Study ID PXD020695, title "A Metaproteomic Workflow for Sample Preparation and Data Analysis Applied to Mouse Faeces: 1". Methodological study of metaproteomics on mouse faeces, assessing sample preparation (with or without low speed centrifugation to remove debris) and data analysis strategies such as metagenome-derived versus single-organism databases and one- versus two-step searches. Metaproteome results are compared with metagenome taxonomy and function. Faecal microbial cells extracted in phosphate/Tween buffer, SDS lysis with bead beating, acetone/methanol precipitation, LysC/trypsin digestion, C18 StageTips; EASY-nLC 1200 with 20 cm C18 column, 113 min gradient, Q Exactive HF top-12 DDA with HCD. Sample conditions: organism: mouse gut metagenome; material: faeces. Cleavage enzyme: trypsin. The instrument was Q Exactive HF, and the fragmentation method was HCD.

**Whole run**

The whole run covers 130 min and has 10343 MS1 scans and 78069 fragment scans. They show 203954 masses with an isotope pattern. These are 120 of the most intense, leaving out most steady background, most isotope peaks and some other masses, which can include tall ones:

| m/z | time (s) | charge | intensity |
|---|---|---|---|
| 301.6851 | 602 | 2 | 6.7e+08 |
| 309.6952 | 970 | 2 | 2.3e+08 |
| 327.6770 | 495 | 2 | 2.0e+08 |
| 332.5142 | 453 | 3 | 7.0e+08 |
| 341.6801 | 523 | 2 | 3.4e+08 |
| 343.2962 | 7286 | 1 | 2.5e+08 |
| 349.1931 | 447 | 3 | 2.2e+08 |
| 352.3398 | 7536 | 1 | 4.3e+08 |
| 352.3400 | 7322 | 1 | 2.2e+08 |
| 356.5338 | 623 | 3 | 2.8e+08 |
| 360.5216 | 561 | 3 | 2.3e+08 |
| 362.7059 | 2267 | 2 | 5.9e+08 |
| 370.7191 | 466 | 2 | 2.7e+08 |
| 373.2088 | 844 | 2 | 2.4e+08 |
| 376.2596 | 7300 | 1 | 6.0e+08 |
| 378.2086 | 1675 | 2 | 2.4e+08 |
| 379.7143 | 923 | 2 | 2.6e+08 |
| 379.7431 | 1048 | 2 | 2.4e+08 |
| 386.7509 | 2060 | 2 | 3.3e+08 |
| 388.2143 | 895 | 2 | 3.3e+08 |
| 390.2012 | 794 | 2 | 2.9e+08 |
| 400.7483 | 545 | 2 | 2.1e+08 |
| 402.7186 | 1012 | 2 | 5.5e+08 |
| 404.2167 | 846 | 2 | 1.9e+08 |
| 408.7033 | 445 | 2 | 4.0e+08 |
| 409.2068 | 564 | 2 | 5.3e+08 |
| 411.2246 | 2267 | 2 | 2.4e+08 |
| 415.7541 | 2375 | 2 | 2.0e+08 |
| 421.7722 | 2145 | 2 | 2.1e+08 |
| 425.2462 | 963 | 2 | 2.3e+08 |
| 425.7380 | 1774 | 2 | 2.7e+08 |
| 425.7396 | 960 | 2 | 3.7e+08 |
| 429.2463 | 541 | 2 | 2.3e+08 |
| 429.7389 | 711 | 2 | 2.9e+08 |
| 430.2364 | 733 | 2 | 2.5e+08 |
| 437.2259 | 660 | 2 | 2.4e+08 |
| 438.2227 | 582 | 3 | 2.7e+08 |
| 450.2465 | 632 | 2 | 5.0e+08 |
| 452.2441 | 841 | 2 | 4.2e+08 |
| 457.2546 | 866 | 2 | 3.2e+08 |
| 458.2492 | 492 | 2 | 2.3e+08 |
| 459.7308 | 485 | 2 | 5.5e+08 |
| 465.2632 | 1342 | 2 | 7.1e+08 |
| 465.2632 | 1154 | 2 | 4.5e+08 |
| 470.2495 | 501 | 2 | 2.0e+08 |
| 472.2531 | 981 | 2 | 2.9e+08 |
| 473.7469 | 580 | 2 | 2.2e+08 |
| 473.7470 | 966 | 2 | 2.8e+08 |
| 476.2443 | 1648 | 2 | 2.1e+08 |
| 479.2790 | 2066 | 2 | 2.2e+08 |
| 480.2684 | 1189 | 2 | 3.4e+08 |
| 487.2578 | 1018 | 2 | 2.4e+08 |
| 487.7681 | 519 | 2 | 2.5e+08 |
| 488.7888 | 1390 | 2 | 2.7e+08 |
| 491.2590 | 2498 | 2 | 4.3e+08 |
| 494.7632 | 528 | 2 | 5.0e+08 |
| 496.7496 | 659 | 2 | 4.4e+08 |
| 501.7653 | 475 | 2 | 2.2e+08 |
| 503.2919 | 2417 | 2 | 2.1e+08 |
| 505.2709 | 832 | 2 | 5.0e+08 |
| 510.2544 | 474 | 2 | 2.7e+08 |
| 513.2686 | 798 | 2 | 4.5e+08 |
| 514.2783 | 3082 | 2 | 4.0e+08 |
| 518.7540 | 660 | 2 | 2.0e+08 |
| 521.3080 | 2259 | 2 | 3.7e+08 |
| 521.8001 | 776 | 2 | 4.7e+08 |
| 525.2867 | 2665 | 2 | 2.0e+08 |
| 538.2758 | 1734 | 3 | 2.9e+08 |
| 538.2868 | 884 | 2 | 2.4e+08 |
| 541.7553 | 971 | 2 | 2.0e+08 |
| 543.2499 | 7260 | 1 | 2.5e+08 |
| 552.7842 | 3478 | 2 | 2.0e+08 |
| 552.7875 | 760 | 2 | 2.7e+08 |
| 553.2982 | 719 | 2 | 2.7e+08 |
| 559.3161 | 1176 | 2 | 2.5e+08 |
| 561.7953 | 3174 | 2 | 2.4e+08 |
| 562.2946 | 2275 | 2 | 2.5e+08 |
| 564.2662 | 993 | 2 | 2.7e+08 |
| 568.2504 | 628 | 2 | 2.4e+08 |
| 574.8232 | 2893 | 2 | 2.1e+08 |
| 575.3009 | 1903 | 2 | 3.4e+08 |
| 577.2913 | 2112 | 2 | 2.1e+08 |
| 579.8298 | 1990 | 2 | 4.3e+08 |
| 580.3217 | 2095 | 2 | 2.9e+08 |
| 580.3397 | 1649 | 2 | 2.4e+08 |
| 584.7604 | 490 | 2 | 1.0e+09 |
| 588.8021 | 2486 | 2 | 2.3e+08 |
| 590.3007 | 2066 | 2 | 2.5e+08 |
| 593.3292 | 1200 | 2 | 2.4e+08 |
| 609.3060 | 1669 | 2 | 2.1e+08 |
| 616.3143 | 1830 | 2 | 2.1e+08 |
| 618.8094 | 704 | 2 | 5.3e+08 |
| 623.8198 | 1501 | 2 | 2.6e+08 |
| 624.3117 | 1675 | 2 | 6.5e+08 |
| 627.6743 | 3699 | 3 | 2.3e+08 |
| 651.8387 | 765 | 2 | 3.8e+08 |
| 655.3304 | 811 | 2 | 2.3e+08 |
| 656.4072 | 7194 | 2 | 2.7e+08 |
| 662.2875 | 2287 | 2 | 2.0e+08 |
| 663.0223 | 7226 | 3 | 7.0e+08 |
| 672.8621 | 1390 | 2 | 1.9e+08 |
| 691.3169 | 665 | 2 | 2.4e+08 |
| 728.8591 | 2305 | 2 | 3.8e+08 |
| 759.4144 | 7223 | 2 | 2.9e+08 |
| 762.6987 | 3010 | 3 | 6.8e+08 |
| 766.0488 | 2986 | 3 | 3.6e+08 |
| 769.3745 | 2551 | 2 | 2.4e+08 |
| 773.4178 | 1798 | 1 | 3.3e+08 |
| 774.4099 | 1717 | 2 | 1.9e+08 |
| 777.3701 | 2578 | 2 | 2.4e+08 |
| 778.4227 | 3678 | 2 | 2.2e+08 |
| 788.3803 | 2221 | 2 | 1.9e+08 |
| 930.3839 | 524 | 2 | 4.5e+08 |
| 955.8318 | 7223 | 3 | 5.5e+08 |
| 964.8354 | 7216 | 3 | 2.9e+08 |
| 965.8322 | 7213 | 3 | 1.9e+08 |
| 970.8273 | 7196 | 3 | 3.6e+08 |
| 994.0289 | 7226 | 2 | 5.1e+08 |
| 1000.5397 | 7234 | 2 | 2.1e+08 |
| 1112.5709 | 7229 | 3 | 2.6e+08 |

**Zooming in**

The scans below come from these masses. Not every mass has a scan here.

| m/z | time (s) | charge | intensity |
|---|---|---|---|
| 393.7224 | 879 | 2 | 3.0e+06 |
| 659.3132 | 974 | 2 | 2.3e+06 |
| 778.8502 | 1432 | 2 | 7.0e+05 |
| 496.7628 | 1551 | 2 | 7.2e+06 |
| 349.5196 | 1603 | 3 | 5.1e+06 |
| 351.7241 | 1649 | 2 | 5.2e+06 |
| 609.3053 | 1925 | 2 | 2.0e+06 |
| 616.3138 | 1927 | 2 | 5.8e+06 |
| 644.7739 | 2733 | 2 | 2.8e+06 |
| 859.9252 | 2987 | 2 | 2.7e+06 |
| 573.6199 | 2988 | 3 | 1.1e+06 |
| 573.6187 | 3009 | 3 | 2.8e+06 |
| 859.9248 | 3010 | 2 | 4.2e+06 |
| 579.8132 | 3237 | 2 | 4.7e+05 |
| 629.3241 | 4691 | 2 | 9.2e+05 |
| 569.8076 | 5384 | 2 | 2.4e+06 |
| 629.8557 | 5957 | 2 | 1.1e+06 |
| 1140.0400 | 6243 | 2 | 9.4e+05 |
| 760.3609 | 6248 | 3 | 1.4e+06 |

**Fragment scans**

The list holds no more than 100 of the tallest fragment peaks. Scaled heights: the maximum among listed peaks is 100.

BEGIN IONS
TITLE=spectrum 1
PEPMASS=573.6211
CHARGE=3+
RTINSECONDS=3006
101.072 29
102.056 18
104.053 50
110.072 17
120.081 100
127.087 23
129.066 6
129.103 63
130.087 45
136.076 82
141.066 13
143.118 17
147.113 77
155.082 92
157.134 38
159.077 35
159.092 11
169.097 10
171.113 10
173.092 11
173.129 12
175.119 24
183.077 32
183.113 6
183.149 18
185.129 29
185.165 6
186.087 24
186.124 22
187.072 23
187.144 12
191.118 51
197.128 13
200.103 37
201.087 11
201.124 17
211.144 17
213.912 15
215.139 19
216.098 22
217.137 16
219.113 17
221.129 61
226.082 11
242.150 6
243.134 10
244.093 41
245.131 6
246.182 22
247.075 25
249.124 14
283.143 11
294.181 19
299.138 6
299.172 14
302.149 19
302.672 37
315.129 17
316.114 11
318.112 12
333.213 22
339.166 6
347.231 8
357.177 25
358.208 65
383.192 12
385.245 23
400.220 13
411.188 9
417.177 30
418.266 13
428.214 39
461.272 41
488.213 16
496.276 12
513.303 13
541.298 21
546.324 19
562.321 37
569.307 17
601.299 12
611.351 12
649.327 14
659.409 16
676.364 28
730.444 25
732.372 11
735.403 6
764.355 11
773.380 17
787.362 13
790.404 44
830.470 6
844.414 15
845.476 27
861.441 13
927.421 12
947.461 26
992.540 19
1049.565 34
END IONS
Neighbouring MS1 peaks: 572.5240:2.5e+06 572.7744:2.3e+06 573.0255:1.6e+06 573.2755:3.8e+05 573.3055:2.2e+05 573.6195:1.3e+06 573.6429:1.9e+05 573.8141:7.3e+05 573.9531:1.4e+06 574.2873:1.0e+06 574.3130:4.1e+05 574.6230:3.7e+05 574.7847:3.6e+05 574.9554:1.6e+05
Fragment annotation: 102.06 (imm(E)); 104.05 (imm(M)); 129.10 (y1-H2O); 130.09 (y1-NH3); 147.11 (y1); 157.13 (a2); 185.13 (b2); 216.10 (int GAS); 246.18 (y2); 299.17 (b3); 315.13 (int ANE); 318.11 (int MDA); 333.21 (y3); 339.17 (int NEI-H2O); 357.18 (int NEI); 400.22 (a4); 411.19 (b4-NH3); 428.21 (b4); 461.27 (y5); 513.30 (a5); 541.30 (b5); 562.32 (y6); 676.36 (y7); 773.38 (y8-NH3); 787.36 (b7); 790.40 (y8); 844.41 (y9-NH3); 861.44 (y9)
Shortlist:
1. LANEIMDAANNTGASVK, probability 99%

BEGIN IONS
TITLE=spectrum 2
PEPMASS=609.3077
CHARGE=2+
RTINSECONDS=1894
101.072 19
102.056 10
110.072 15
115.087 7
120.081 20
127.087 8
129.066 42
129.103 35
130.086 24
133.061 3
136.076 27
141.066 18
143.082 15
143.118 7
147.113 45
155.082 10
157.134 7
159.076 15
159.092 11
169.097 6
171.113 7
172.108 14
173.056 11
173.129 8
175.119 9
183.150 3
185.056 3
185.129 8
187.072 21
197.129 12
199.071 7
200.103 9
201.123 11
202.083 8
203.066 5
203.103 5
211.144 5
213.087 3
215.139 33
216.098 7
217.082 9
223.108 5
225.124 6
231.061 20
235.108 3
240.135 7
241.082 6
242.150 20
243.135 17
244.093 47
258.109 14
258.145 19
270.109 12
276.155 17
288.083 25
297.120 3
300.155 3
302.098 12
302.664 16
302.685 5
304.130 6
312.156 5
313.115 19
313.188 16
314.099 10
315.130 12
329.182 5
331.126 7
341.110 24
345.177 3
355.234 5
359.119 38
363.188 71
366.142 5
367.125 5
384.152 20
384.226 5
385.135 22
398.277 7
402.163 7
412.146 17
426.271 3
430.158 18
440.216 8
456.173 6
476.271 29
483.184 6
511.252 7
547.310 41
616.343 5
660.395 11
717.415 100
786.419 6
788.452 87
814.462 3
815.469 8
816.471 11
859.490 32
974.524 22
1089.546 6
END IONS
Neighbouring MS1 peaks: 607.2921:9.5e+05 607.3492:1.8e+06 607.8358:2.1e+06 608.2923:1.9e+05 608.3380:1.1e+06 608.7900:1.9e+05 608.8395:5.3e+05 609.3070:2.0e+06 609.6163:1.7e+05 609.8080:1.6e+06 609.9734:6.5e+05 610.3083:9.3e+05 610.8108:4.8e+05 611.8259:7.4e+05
Fragment annotation: 101.07 (a2); 102.06 (imm(E)); 115.09 (int AA-CO); 129.07 (b2); 129.10 (y1-H2O); 130.09 (y1-NH3); 143.08 (int AA); 143.12 (int GL-CO); 147.11 (y1); 157.13 (int LA-CO); 159.08 (int DA-CO); 171.11 (int GL); 173.06 (int GD); 173.13 (int IS-CO); 185.13 (int LA); 187.07 (int DA); 199.07 (int SE-H2O); 200.10 (int AAG); 201.12 (int IS); 203.07 (int DD-CO); 216.10 (a3); 217.08 (int SE); 231.06 (int DD); 242.15 (int AGL); 244.09 (b3); 258.11 (int DAA); 258.15 (y2-H2O); 276.16 (y2); 288.08 (int GDD); 302.10 (int DDA); 313.19 (int AAGL); 315.13 (int DAAG); 331.13 (a4); 341.11 (b4-H2O); 345.18 (y3-H2O); 355.23 (int GLAI); 359.12 (b4); 363.19 (y3); 402.16 (a5); 412.15 (b5-H2O); 430.16 (b5); 476.27 (y4); 483.18 (b6-H2O); 547.31 (y5); 660.40 (y6); 717.42 (y7); 788.45 (y8); 859.49 (y9); 974.52 (y10); 1089.55 (y11)
Shortlist:
1. AGDDAAGLAISEK, probability 99%

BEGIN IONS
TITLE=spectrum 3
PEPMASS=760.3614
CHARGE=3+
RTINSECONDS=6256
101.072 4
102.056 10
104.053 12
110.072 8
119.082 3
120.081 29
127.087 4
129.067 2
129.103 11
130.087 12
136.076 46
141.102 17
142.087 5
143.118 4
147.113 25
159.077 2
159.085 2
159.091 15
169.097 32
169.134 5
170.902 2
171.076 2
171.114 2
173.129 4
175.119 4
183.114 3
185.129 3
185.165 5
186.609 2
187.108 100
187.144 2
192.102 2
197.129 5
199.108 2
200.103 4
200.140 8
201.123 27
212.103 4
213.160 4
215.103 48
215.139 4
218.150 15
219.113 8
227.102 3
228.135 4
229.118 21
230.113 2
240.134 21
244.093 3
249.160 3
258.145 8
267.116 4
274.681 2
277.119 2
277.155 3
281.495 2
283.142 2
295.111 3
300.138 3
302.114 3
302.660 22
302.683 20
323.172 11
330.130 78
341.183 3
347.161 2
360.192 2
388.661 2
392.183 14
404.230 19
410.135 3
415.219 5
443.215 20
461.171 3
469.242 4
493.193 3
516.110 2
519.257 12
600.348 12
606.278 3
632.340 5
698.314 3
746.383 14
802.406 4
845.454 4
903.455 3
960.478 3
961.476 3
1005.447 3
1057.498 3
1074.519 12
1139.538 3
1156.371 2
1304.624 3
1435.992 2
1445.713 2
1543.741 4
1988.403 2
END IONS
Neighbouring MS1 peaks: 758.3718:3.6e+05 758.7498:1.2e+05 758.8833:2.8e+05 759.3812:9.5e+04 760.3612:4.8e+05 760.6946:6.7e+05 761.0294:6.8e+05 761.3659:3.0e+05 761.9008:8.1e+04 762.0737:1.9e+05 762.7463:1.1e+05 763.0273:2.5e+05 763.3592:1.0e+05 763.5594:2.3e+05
Fragment annotation: 101.07 (imm(Q)); 104.05 (imm(M)); 129.10 (y1-H2O); 130.09 (y1-NH3); 136.08 (imm(Y)); 141.10 (int PA-CO); 147.11 (y1); 159.09 (imm(W)); 169.10 (int PA); 187.11 (a2); 200.14 (y2-H2O); 201.12 (y2-NH3); 212.10 (int TQ-H2O); 215.10 (b2); 218.15 (y2); 228.14 (int NL); 229.12 (int DI); 230.11 (int TQ); 240.13 (int PAA); 249.16 (int IY-CO); 267.12 (int YM-CO); 277.16 (int IY); 295.11 (int YM); 300.14 (int MPA); 302.11 (int DW); 330.13 (b3); 341.18 (int PAAT); 392.18 (int DIY); 404.23 (y3); 415.22 (a4); 443.22 (b4); 469.24 (int PAATQ); 519.26 (y4); 606.28 (b5); 632.34 (y5); 746.38 (y6); 845.45 (y7); 960.48 (y8); 961.48 (y8+i); 1057.50 (y9-NH3); 1074.52 (y9); 1445.71 (y13)
Shortlist:
1. DVDIYMPAATQNDVNLDWAK, probability 99%

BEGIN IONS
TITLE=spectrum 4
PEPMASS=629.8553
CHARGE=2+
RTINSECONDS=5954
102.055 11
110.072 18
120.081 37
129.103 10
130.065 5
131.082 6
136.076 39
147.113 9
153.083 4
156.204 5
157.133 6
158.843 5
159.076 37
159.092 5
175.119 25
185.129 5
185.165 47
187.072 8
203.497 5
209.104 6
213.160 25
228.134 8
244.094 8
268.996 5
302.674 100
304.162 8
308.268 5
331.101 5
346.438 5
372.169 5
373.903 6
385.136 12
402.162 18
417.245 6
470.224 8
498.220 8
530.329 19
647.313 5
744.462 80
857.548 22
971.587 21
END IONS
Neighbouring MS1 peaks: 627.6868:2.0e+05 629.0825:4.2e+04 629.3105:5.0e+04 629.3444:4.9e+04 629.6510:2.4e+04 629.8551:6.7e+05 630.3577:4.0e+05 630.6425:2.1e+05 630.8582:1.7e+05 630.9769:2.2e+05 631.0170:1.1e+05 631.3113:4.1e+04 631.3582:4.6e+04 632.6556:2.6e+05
Fragment annotation: 102.06 (imm(E)); 131.08 (a2); 159.08 (b2); 175.12 (y1); 304.16 (y2); 385.14 (b4-NH3); 402.16 (b4); 417.25 (y3); 498.22 (b5-NH3); 530.33 (y4); 744.46 (y6); 857.55 (y7); 971.59 (y8)
Shortlist:
1. TGENLLTLIER, probability 99%

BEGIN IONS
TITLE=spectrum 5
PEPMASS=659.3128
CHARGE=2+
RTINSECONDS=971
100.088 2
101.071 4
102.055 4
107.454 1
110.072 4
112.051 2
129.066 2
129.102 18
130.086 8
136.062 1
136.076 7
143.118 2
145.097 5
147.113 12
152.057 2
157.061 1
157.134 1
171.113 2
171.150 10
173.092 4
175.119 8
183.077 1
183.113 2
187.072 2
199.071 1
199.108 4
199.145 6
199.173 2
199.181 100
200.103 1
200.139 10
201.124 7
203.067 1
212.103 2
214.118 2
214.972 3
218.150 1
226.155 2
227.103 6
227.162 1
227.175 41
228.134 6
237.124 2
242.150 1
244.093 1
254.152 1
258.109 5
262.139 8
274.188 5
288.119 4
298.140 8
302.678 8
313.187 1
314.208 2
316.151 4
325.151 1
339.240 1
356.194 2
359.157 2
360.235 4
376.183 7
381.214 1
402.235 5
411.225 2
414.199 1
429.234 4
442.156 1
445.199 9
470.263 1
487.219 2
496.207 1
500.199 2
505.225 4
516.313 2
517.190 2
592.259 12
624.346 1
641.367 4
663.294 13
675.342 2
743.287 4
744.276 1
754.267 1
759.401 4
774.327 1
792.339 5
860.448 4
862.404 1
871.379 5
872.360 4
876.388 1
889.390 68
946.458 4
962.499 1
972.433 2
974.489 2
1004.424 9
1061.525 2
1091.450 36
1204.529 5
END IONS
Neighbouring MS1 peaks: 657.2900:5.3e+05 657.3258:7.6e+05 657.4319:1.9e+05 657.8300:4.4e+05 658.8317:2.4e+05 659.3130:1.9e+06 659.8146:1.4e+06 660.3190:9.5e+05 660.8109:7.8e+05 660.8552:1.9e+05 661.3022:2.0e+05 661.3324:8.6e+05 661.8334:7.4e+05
Fragment annotation: 102.06 (imm(E)); 129.10 (y1-H2O); 130.09 (y1-NH3); 147.11 (y1); 183.11 (int LS-H2O); 199.11 (int PE-CO); 199.18 (a2); 201.12 (int LS); 203.07 (int SD); 227.10 (int PE); 227.18 (b2); 244.09 (int EN); 262.14 (y2); 288.12 (int EAS); 298.14 (int PEA); 314.21 (b3); 316.15 (int LSD); 359.16 (y3-NH3); 376.18 (y3); 411.23 (b4-H2O); 429.23 (b4); 445.20 (y8^2); 487.22 (y4-H2O); 505.23 (y4); 592.26 (y5); 663.29 (y6); 774.33 (y7-H2O); 792.34 (y7); 871.38 (y8-H2O); 872.36 (y8-NH3); 889.39 (y8); 1004.42 (y9); 1091.45 (y10); 1204.53 (y11)
Shortlist:
1. ILSDPEASENDK, probability 99%

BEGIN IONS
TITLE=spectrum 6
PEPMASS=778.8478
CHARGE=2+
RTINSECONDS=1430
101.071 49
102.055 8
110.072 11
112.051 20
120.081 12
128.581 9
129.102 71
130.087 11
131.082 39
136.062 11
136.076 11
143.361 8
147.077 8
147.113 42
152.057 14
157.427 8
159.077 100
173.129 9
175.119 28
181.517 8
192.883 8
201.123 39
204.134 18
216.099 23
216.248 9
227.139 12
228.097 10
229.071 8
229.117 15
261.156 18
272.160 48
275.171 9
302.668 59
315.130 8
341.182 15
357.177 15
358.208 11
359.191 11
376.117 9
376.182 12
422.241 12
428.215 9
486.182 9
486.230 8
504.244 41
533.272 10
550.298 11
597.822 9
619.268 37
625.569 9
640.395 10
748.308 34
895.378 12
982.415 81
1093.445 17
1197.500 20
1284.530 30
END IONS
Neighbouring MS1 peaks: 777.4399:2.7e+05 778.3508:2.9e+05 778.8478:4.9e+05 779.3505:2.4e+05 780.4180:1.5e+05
Fragment annotation: 101.07 (imm(Q)); 102.06 (imm(E)); 120.08 (imm(F)); 129.10 (y1-H2O); 130.09 (y1-NH3); 131.08 (a2); 147.11 (y1); 159.08 (b2); 173.13 (int LS-CO); 201.12 (int LS); 216.10 (int SQ); 261.16 (y2); 272.16 (b3); 341.18 (b4-H2O); 359.19 (b4); 376.18 (y3); 428.22 (b5-H2O); 486.23 (y4-H2O); 504.24 (y4); 619.27 (y5); 748.31 (y6); 895.38 (y7); 982.42 (y8); 1093.45 (y9-NH3); 1197.50 (y10); 1284.53 (y11)
Shortlist:
1. SALSSQSFEDQDNK as its M+1 isotope, probability 99%

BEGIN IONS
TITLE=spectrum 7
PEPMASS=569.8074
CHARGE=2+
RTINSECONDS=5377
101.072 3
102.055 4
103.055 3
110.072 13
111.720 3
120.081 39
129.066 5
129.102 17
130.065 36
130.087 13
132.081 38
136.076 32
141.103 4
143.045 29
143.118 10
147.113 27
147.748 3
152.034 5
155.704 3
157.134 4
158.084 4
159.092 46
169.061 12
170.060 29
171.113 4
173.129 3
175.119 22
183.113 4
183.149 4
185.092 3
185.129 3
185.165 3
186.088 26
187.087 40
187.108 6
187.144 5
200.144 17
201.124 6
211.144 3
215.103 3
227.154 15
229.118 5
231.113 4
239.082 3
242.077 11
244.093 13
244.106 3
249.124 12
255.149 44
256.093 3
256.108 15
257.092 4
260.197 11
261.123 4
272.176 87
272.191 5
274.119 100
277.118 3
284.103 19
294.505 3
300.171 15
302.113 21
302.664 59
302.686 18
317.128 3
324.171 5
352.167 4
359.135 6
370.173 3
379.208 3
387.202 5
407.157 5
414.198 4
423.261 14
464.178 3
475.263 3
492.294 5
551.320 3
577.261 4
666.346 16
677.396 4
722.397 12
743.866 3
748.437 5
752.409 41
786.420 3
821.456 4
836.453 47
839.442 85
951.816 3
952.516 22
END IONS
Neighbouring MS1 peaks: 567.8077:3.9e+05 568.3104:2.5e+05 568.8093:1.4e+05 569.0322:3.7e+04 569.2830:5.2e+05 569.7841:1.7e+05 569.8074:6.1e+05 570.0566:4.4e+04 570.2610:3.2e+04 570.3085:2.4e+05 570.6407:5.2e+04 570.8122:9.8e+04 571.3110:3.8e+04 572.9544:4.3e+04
Fragment annotation: 120.08 (imm(F)); 136.08 (imm(Y)); 159.09 (imm(W)); 175.12 (y1); 272.18 (a2); 300.17 (b2); 379.21 (y3); 387.20 (b3); 475.26 (y4-NH3); 492.29 (y4); 752.41 (y6); 839.44 (y7); 952.52 (y8)
Shortlist:
1. WISPYLGFR, probability 95%

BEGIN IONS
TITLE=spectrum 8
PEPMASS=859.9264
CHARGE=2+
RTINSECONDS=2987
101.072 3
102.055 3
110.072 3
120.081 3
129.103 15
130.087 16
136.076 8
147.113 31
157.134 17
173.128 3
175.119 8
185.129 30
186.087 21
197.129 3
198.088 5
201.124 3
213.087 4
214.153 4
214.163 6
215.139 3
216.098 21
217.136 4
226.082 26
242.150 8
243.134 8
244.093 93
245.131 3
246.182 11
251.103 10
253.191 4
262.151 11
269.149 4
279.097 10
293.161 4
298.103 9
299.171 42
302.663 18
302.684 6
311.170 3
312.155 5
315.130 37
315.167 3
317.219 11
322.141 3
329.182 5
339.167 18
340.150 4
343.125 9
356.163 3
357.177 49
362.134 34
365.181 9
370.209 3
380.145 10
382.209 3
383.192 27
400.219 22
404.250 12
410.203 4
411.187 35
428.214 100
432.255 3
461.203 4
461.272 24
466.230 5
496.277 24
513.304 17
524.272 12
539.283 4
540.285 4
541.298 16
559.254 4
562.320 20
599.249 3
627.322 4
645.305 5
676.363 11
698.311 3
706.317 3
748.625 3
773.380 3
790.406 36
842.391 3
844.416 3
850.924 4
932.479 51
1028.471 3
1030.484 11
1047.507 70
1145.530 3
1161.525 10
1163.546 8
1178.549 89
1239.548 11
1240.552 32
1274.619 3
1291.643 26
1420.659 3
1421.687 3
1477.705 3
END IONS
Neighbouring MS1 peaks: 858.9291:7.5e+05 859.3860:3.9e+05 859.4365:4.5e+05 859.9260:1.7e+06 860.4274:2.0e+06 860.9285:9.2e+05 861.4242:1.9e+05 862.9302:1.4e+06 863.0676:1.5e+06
Same neutral mass as scan 1, at another charge and at about the same time. The peaks in common include that scan's b4, b5, y1, y2, y5, y6, y7 and y8.
Fragment annotation: 102.06 (imm(E)); 129.10 (y1-H2O); 130.09 (y1-NH3); 147.11 (y1); 157.13 (a2); 185.13 (b2); 186.09 (int AN); 198.09 (int NT-H2O); 215.14 (int EI-CO); 216.10 (int NT); 217.14 (int IM-CO); 226.08 (int NE-H2O); 243.13 (int EI); 244.09 (int NE); 245.13 (int IM); 246.18 (y2); 299.17 (b3); 315.13 (int ANE); 315.17 (int GASV); 339.17 (int NEI-H2O); 357.18 (int NEI); 400.22 (a4); 404.25 (y4); 410.20 (b4-H2O); 411.19 (b4-NH3); 428.21 (b4); 461.27 (y5); 513.30 (a5); 524.27 (b5-NH3); 541.30 (b5); 562.32 (y6); 676.36 (y7); 773.38 (y8-NH3); 790.41 (y8); 844.42 (y9-NH3); 850.92 (precursor-H2O^2); 932.48 (y10); 1030.48 (y11-NH3); 1047.51 (y11); 1161.53 (y12-NH3); 1178.55 (y12); 1291.64 (y13)
Shortlist:
1. LANEIMDAANNTGASVK, probability 98%

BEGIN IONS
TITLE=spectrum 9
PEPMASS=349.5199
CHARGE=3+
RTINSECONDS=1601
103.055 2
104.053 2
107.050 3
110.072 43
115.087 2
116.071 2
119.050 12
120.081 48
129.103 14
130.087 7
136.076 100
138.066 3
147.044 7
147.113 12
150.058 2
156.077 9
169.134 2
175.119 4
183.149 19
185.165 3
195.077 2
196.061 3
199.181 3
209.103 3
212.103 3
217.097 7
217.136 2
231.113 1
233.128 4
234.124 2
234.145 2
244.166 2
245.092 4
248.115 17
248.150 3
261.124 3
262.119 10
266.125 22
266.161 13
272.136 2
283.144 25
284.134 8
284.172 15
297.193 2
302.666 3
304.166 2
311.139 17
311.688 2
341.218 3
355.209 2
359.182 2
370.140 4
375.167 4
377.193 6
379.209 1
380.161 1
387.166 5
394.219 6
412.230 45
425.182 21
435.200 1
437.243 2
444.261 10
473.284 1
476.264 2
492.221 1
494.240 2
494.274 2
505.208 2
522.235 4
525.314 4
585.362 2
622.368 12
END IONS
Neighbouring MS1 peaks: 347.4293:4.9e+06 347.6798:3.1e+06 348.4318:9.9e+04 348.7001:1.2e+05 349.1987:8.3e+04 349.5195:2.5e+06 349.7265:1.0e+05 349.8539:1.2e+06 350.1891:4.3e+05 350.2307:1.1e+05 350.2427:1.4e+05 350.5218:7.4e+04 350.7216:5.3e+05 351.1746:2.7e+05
Fragment annotation: 110.07 (imm(H)); 120.08 (imm(F)); 129.10 (y1-H2O); 130.09 (y1-NH3); 136.08 (imm(Y)); 147.11 (y1); 209.10 (int AH); 212.10 (int NP); 234.12 (int FN-CO); 262.12 (int FN); 266.13 (int GAH); 266.16 (y2-H2O); 283.14 (a2); 284.17 (y2); 311.14 (b2); 311.69 (y6^2); 355.21 (y3); 379.21 (int IGAH); 394.22 (y4-H2O); 412.23 (y4); 425.18 (b3); 476.26 (int PIGAH); 494.24 (a4); 505.21 (b4-NH3); 522.24 (b4); 525.31 (y5); 622.37 (y6)
Shortlist:
1. YFNPIGAHK, probability 99%

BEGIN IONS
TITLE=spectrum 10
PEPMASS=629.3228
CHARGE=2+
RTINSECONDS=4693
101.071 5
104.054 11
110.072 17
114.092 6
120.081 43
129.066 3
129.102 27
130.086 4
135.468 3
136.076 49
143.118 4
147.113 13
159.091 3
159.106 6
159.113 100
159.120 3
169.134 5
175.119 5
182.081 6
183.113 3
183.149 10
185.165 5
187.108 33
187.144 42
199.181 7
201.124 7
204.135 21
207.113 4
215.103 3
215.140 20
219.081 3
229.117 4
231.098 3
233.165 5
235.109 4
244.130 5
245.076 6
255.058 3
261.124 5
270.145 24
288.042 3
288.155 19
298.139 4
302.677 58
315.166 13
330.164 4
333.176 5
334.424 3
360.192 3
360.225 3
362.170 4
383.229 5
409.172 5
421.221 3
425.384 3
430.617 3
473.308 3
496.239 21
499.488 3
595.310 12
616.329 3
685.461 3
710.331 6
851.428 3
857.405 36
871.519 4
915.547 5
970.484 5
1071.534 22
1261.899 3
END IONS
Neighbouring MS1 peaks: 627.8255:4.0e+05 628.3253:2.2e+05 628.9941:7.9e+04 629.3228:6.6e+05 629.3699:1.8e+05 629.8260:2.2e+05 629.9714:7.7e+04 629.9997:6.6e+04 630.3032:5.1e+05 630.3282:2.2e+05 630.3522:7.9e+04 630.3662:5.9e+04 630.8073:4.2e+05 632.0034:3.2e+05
Fragment annotation: 120.08 (imm(F)); 129.10 (y1-H2O); 130.09 (y1-NH3); 136.08 (imm(Y)); 147.11 (y1); 159.11 (a2); 183.11 (int VT-H2O); 187.11 (b2); 187.14 (int TL-CO); 201.12 (int VT); 204.14 (y2); 215.10 (int DV); 215.14 (int TL); 270.15 (b3-H2O); 288.16 (b3); 315.17 (y3-H2O); 333.18 (y3); 362.17 (int FDV); 383.23 (b4-H2O); 496.24 (y4); 595.31 (y5); 710.33 (y6); 857.41 (y7); 970.48 (y8); 1071.53 (y9)
Shortlist:
1. SVTLFDVYEGK, probability 99%

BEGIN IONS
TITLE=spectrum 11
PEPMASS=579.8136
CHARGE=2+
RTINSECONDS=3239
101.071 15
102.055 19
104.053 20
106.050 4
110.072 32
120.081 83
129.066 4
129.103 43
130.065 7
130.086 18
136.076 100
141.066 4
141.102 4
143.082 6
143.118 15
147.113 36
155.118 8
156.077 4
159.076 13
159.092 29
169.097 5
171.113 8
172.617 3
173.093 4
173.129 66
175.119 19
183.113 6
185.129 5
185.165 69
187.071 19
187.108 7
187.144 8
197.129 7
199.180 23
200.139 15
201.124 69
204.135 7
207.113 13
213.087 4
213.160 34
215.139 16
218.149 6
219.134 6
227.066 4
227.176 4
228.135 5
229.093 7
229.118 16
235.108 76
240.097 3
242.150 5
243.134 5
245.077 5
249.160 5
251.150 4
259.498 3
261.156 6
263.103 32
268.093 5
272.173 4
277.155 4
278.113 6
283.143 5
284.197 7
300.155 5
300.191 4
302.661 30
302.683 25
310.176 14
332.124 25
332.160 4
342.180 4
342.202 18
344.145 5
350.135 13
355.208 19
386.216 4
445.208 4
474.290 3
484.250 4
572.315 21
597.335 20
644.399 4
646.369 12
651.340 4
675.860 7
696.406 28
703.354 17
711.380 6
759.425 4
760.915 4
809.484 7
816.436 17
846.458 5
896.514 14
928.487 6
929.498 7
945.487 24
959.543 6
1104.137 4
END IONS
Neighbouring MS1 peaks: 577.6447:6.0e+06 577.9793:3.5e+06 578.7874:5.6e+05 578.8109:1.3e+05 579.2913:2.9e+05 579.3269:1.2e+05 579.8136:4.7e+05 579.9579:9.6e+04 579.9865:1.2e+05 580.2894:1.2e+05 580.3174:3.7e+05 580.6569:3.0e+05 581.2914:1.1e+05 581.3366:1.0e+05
Fragment annotation: 102.06 (imm(E)); 110.07 (imm(H)); 120.08 (imm(F)); 129.10 (y1-H2O); 130.09 (y1-NH3); 147.11 (y1); 200.14 (y2-H2O); 201.12 (y2-NH3); 218.15 (y2); 235.11 (a2); 263.10 (b2); 300.19 (int SVI); 332.12 (b3-H2O); 350.14 (b3); 355.21 (y3); 484.25 (y4); 597.34 (y5); 809.48 (y7); 896.51 (y8)
Shortlist:
1. DFSVIIEHAK, probability 75%
2. DFSIVIEHAK, probability 20%
The order of two neighbouring residues is in doubt.

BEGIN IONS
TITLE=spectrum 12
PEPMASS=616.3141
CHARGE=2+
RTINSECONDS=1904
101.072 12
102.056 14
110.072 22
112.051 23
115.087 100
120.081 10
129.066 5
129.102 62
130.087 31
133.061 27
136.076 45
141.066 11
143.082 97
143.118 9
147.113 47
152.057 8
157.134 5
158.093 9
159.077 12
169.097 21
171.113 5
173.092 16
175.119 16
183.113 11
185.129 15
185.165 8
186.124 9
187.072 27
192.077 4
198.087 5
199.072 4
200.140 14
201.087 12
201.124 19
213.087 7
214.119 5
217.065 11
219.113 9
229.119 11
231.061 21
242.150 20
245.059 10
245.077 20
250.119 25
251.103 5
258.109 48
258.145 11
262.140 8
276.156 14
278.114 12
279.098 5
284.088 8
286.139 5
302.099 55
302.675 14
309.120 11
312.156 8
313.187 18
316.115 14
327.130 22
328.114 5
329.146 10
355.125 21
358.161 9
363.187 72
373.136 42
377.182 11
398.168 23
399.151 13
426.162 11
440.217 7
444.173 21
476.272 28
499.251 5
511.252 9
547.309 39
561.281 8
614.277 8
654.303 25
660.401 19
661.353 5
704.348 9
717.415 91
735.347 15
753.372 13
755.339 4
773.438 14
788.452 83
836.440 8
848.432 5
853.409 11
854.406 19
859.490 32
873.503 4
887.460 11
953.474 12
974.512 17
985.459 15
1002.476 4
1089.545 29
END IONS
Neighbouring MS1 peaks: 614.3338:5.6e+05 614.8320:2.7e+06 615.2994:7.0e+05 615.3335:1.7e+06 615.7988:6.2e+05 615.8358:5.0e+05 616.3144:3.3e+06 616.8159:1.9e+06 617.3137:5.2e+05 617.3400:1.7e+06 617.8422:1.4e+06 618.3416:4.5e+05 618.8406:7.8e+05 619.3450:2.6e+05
Fragment annotation: none made
Shortlist: no confident match

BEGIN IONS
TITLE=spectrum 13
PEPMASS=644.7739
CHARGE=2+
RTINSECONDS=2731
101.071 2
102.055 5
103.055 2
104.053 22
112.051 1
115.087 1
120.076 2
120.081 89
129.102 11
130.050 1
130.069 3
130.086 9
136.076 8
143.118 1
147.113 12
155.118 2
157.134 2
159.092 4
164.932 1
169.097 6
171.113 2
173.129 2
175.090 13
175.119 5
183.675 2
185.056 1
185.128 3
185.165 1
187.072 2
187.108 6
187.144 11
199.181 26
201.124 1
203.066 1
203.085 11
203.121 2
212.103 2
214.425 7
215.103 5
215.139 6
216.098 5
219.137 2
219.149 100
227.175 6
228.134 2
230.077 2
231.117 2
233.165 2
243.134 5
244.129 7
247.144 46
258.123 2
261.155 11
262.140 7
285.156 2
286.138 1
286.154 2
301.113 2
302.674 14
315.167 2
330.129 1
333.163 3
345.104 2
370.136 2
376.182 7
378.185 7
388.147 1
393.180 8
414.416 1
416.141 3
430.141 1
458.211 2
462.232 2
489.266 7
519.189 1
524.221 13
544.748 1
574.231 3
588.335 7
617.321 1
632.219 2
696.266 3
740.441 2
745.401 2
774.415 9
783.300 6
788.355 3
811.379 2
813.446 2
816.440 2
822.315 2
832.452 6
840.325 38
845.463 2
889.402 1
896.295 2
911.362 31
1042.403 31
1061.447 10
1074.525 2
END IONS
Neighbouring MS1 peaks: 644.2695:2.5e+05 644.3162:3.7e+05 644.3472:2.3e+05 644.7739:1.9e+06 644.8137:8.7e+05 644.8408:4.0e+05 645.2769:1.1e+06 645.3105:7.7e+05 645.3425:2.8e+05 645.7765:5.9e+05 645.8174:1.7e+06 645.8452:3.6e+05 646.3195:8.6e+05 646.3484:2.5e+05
Fragment annotation: 104.05 (imm(M)); 120.08 (imm(F)); 129.10 (y1-H2O); 130.09 (y1-NH3); 147.11 (y1); 175.09 (int MA-CO); 203.09 (int MA); 203.12 (int VM-CO); 216.10 (int AGS); 219.15 (a2); 231.12 (int VM); 244.13 (y2-H2O); 247.14 (b2); 262.14 (y2); 378.19 (b3); 393.18 (y3); 524.22 (y4); 696.27 (y6); 783.30 (y7); 822.32 (y8-H2O); 840.33 (y8); 911.36 (y9); 1042.40 (y10)
Shortlist:
1. FVMAGSGDMMDK, probability 99%

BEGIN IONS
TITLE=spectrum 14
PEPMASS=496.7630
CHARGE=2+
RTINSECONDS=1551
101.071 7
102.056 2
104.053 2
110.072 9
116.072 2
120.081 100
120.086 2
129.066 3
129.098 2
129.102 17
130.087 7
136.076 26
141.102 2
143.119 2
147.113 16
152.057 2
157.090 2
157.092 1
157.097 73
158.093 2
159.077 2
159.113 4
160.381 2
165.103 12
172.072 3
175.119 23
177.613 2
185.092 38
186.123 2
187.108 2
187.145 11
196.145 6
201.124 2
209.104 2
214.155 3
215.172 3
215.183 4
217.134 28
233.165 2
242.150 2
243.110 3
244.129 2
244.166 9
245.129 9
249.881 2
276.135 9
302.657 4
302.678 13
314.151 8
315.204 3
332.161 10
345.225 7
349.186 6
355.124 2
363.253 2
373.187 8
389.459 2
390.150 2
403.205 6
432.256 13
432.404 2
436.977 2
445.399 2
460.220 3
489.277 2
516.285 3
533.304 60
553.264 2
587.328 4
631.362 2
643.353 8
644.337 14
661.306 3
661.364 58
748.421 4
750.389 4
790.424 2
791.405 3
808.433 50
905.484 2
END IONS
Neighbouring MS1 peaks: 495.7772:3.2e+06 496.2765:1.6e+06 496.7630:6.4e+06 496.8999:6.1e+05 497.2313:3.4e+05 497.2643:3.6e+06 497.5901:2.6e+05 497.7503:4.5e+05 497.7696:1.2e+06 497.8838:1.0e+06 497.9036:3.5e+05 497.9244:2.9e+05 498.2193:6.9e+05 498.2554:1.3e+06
Fragment annotation: 101.07 (imm(Q)); 120.08 (imm(F)); 157.10 (a2); 158.09 (y1-NH3); 175.12 (y1); 185.09 (b2); 217.13 (int PF-CO); 245.13 (int PF); 276.14 (int FQ); 314.15 (b3-H2O); 332.16 (b3); 345.23 (y3); 373.19 (int PFQ); 432.26 (y4); 460.22 (b4); 533.30 (y5); 643.35 (y6-H2O); 644.34 (y6-NH3); 661.36 (y6); 790.42 (y7-H2O); 791.41 (y7-NH3); 808.43 (y7); 905.48 (y8)
Shortlist:
1. SPFQTSGIR, probability 99%

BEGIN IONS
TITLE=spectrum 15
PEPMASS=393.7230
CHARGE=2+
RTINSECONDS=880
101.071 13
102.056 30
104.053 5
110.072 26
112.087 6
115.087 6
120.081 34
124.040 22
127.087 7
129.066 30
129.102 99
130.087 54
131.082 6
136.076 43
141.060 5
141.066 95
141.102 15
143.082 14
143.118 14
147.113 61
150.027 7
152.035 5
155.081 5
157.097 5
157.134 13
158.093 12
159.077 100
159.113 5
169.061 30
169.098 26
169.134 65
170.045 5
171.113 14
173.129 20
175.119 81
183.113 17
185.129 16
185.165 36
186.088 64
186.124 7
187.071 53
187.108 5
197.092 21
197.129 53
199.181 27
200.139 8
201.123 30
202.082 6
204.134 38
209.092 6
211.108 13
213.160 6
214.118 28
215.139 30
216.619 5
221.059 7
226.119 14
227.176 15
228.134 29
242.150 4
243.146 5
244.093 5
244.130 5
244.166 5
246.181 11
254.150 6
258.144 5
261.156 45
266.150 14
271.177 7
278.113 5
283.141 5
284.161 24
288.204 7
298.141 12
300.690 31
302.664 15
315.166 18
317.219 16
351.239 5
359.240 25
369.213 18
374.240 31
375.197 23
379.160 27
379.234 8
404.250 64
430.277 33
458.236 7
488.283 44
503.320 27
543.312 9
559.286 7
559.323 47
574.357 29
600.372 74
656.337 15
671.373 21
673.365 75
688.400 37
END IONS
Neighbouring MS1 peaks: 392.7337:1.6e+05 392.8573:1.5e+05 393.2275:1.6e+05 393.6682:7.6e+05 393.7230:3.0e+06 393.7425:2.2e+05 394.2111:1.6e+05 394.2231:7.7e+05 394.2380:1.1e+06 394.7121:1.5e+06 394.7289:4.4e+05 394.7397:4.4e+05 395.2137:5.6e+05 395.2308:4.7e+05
Fragment annotation: 102.06 (imm(E)); 129.10 (y1-H2O); 130.09 (y1-NH3); 147.11 (y1); 159.08 (a2); 169.06 (b2-H2O); 186.12 (y2-H2O); 187.07 (b2); 187.11 (y2-NH3); 204.13 (y2); 258.14 (int SIG); 266.15 (int PVS-H2O); 284.16 (int PVS); 300.69 (y6^2); 317.22 (y3); 404.25 (y4); 503.32 (y5); 600.37 (y6)
Shortlist:
1. GEPVSIGK, probability 99%

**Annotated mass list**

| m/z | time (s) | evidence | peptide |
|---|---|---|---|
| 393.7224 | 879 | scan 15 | GEPVSIGK |
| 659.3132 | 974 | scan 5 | ILSDPEASENDK |
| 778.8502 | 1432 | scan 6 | SALSSQSFEDQDNK as its M+1 isotope |
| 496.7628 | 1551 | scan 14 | SPFQTSGIR |
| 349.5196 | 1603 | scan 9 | YFNPIGAHK |
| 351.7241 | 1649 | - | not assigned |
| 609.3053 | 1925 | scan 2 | AGDDAAGLAISEK |
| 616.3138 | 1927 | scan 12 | not assigned |
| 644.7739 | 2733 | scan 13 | FVMAGSGDMMDK |
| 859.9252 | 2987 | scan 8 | LANEIMDAANNTGASVK |
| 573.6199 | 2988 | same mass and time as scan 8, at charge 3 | LANEIMDAANNTGASVK |
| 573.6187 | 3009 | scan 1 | LANEIMDAANNTGASVK |
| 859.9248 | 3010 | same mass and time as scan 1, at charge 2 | LANEIMDAANNTGASVK |
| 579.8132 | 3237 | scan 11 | DFSVIIEHAK (uncertain) |
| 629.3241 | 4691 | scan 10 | SVTLFDVYEGK |
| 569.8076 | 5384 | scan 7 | WISPYLGFR |
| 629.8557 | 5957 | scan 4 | TGENLLTLIER |
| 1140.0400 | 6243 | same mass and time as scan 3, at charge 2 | DVDIYMPAATQNDVNLDWAK |
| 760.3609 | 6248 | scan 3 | DVDIYMPAATQNDVNLDWAK |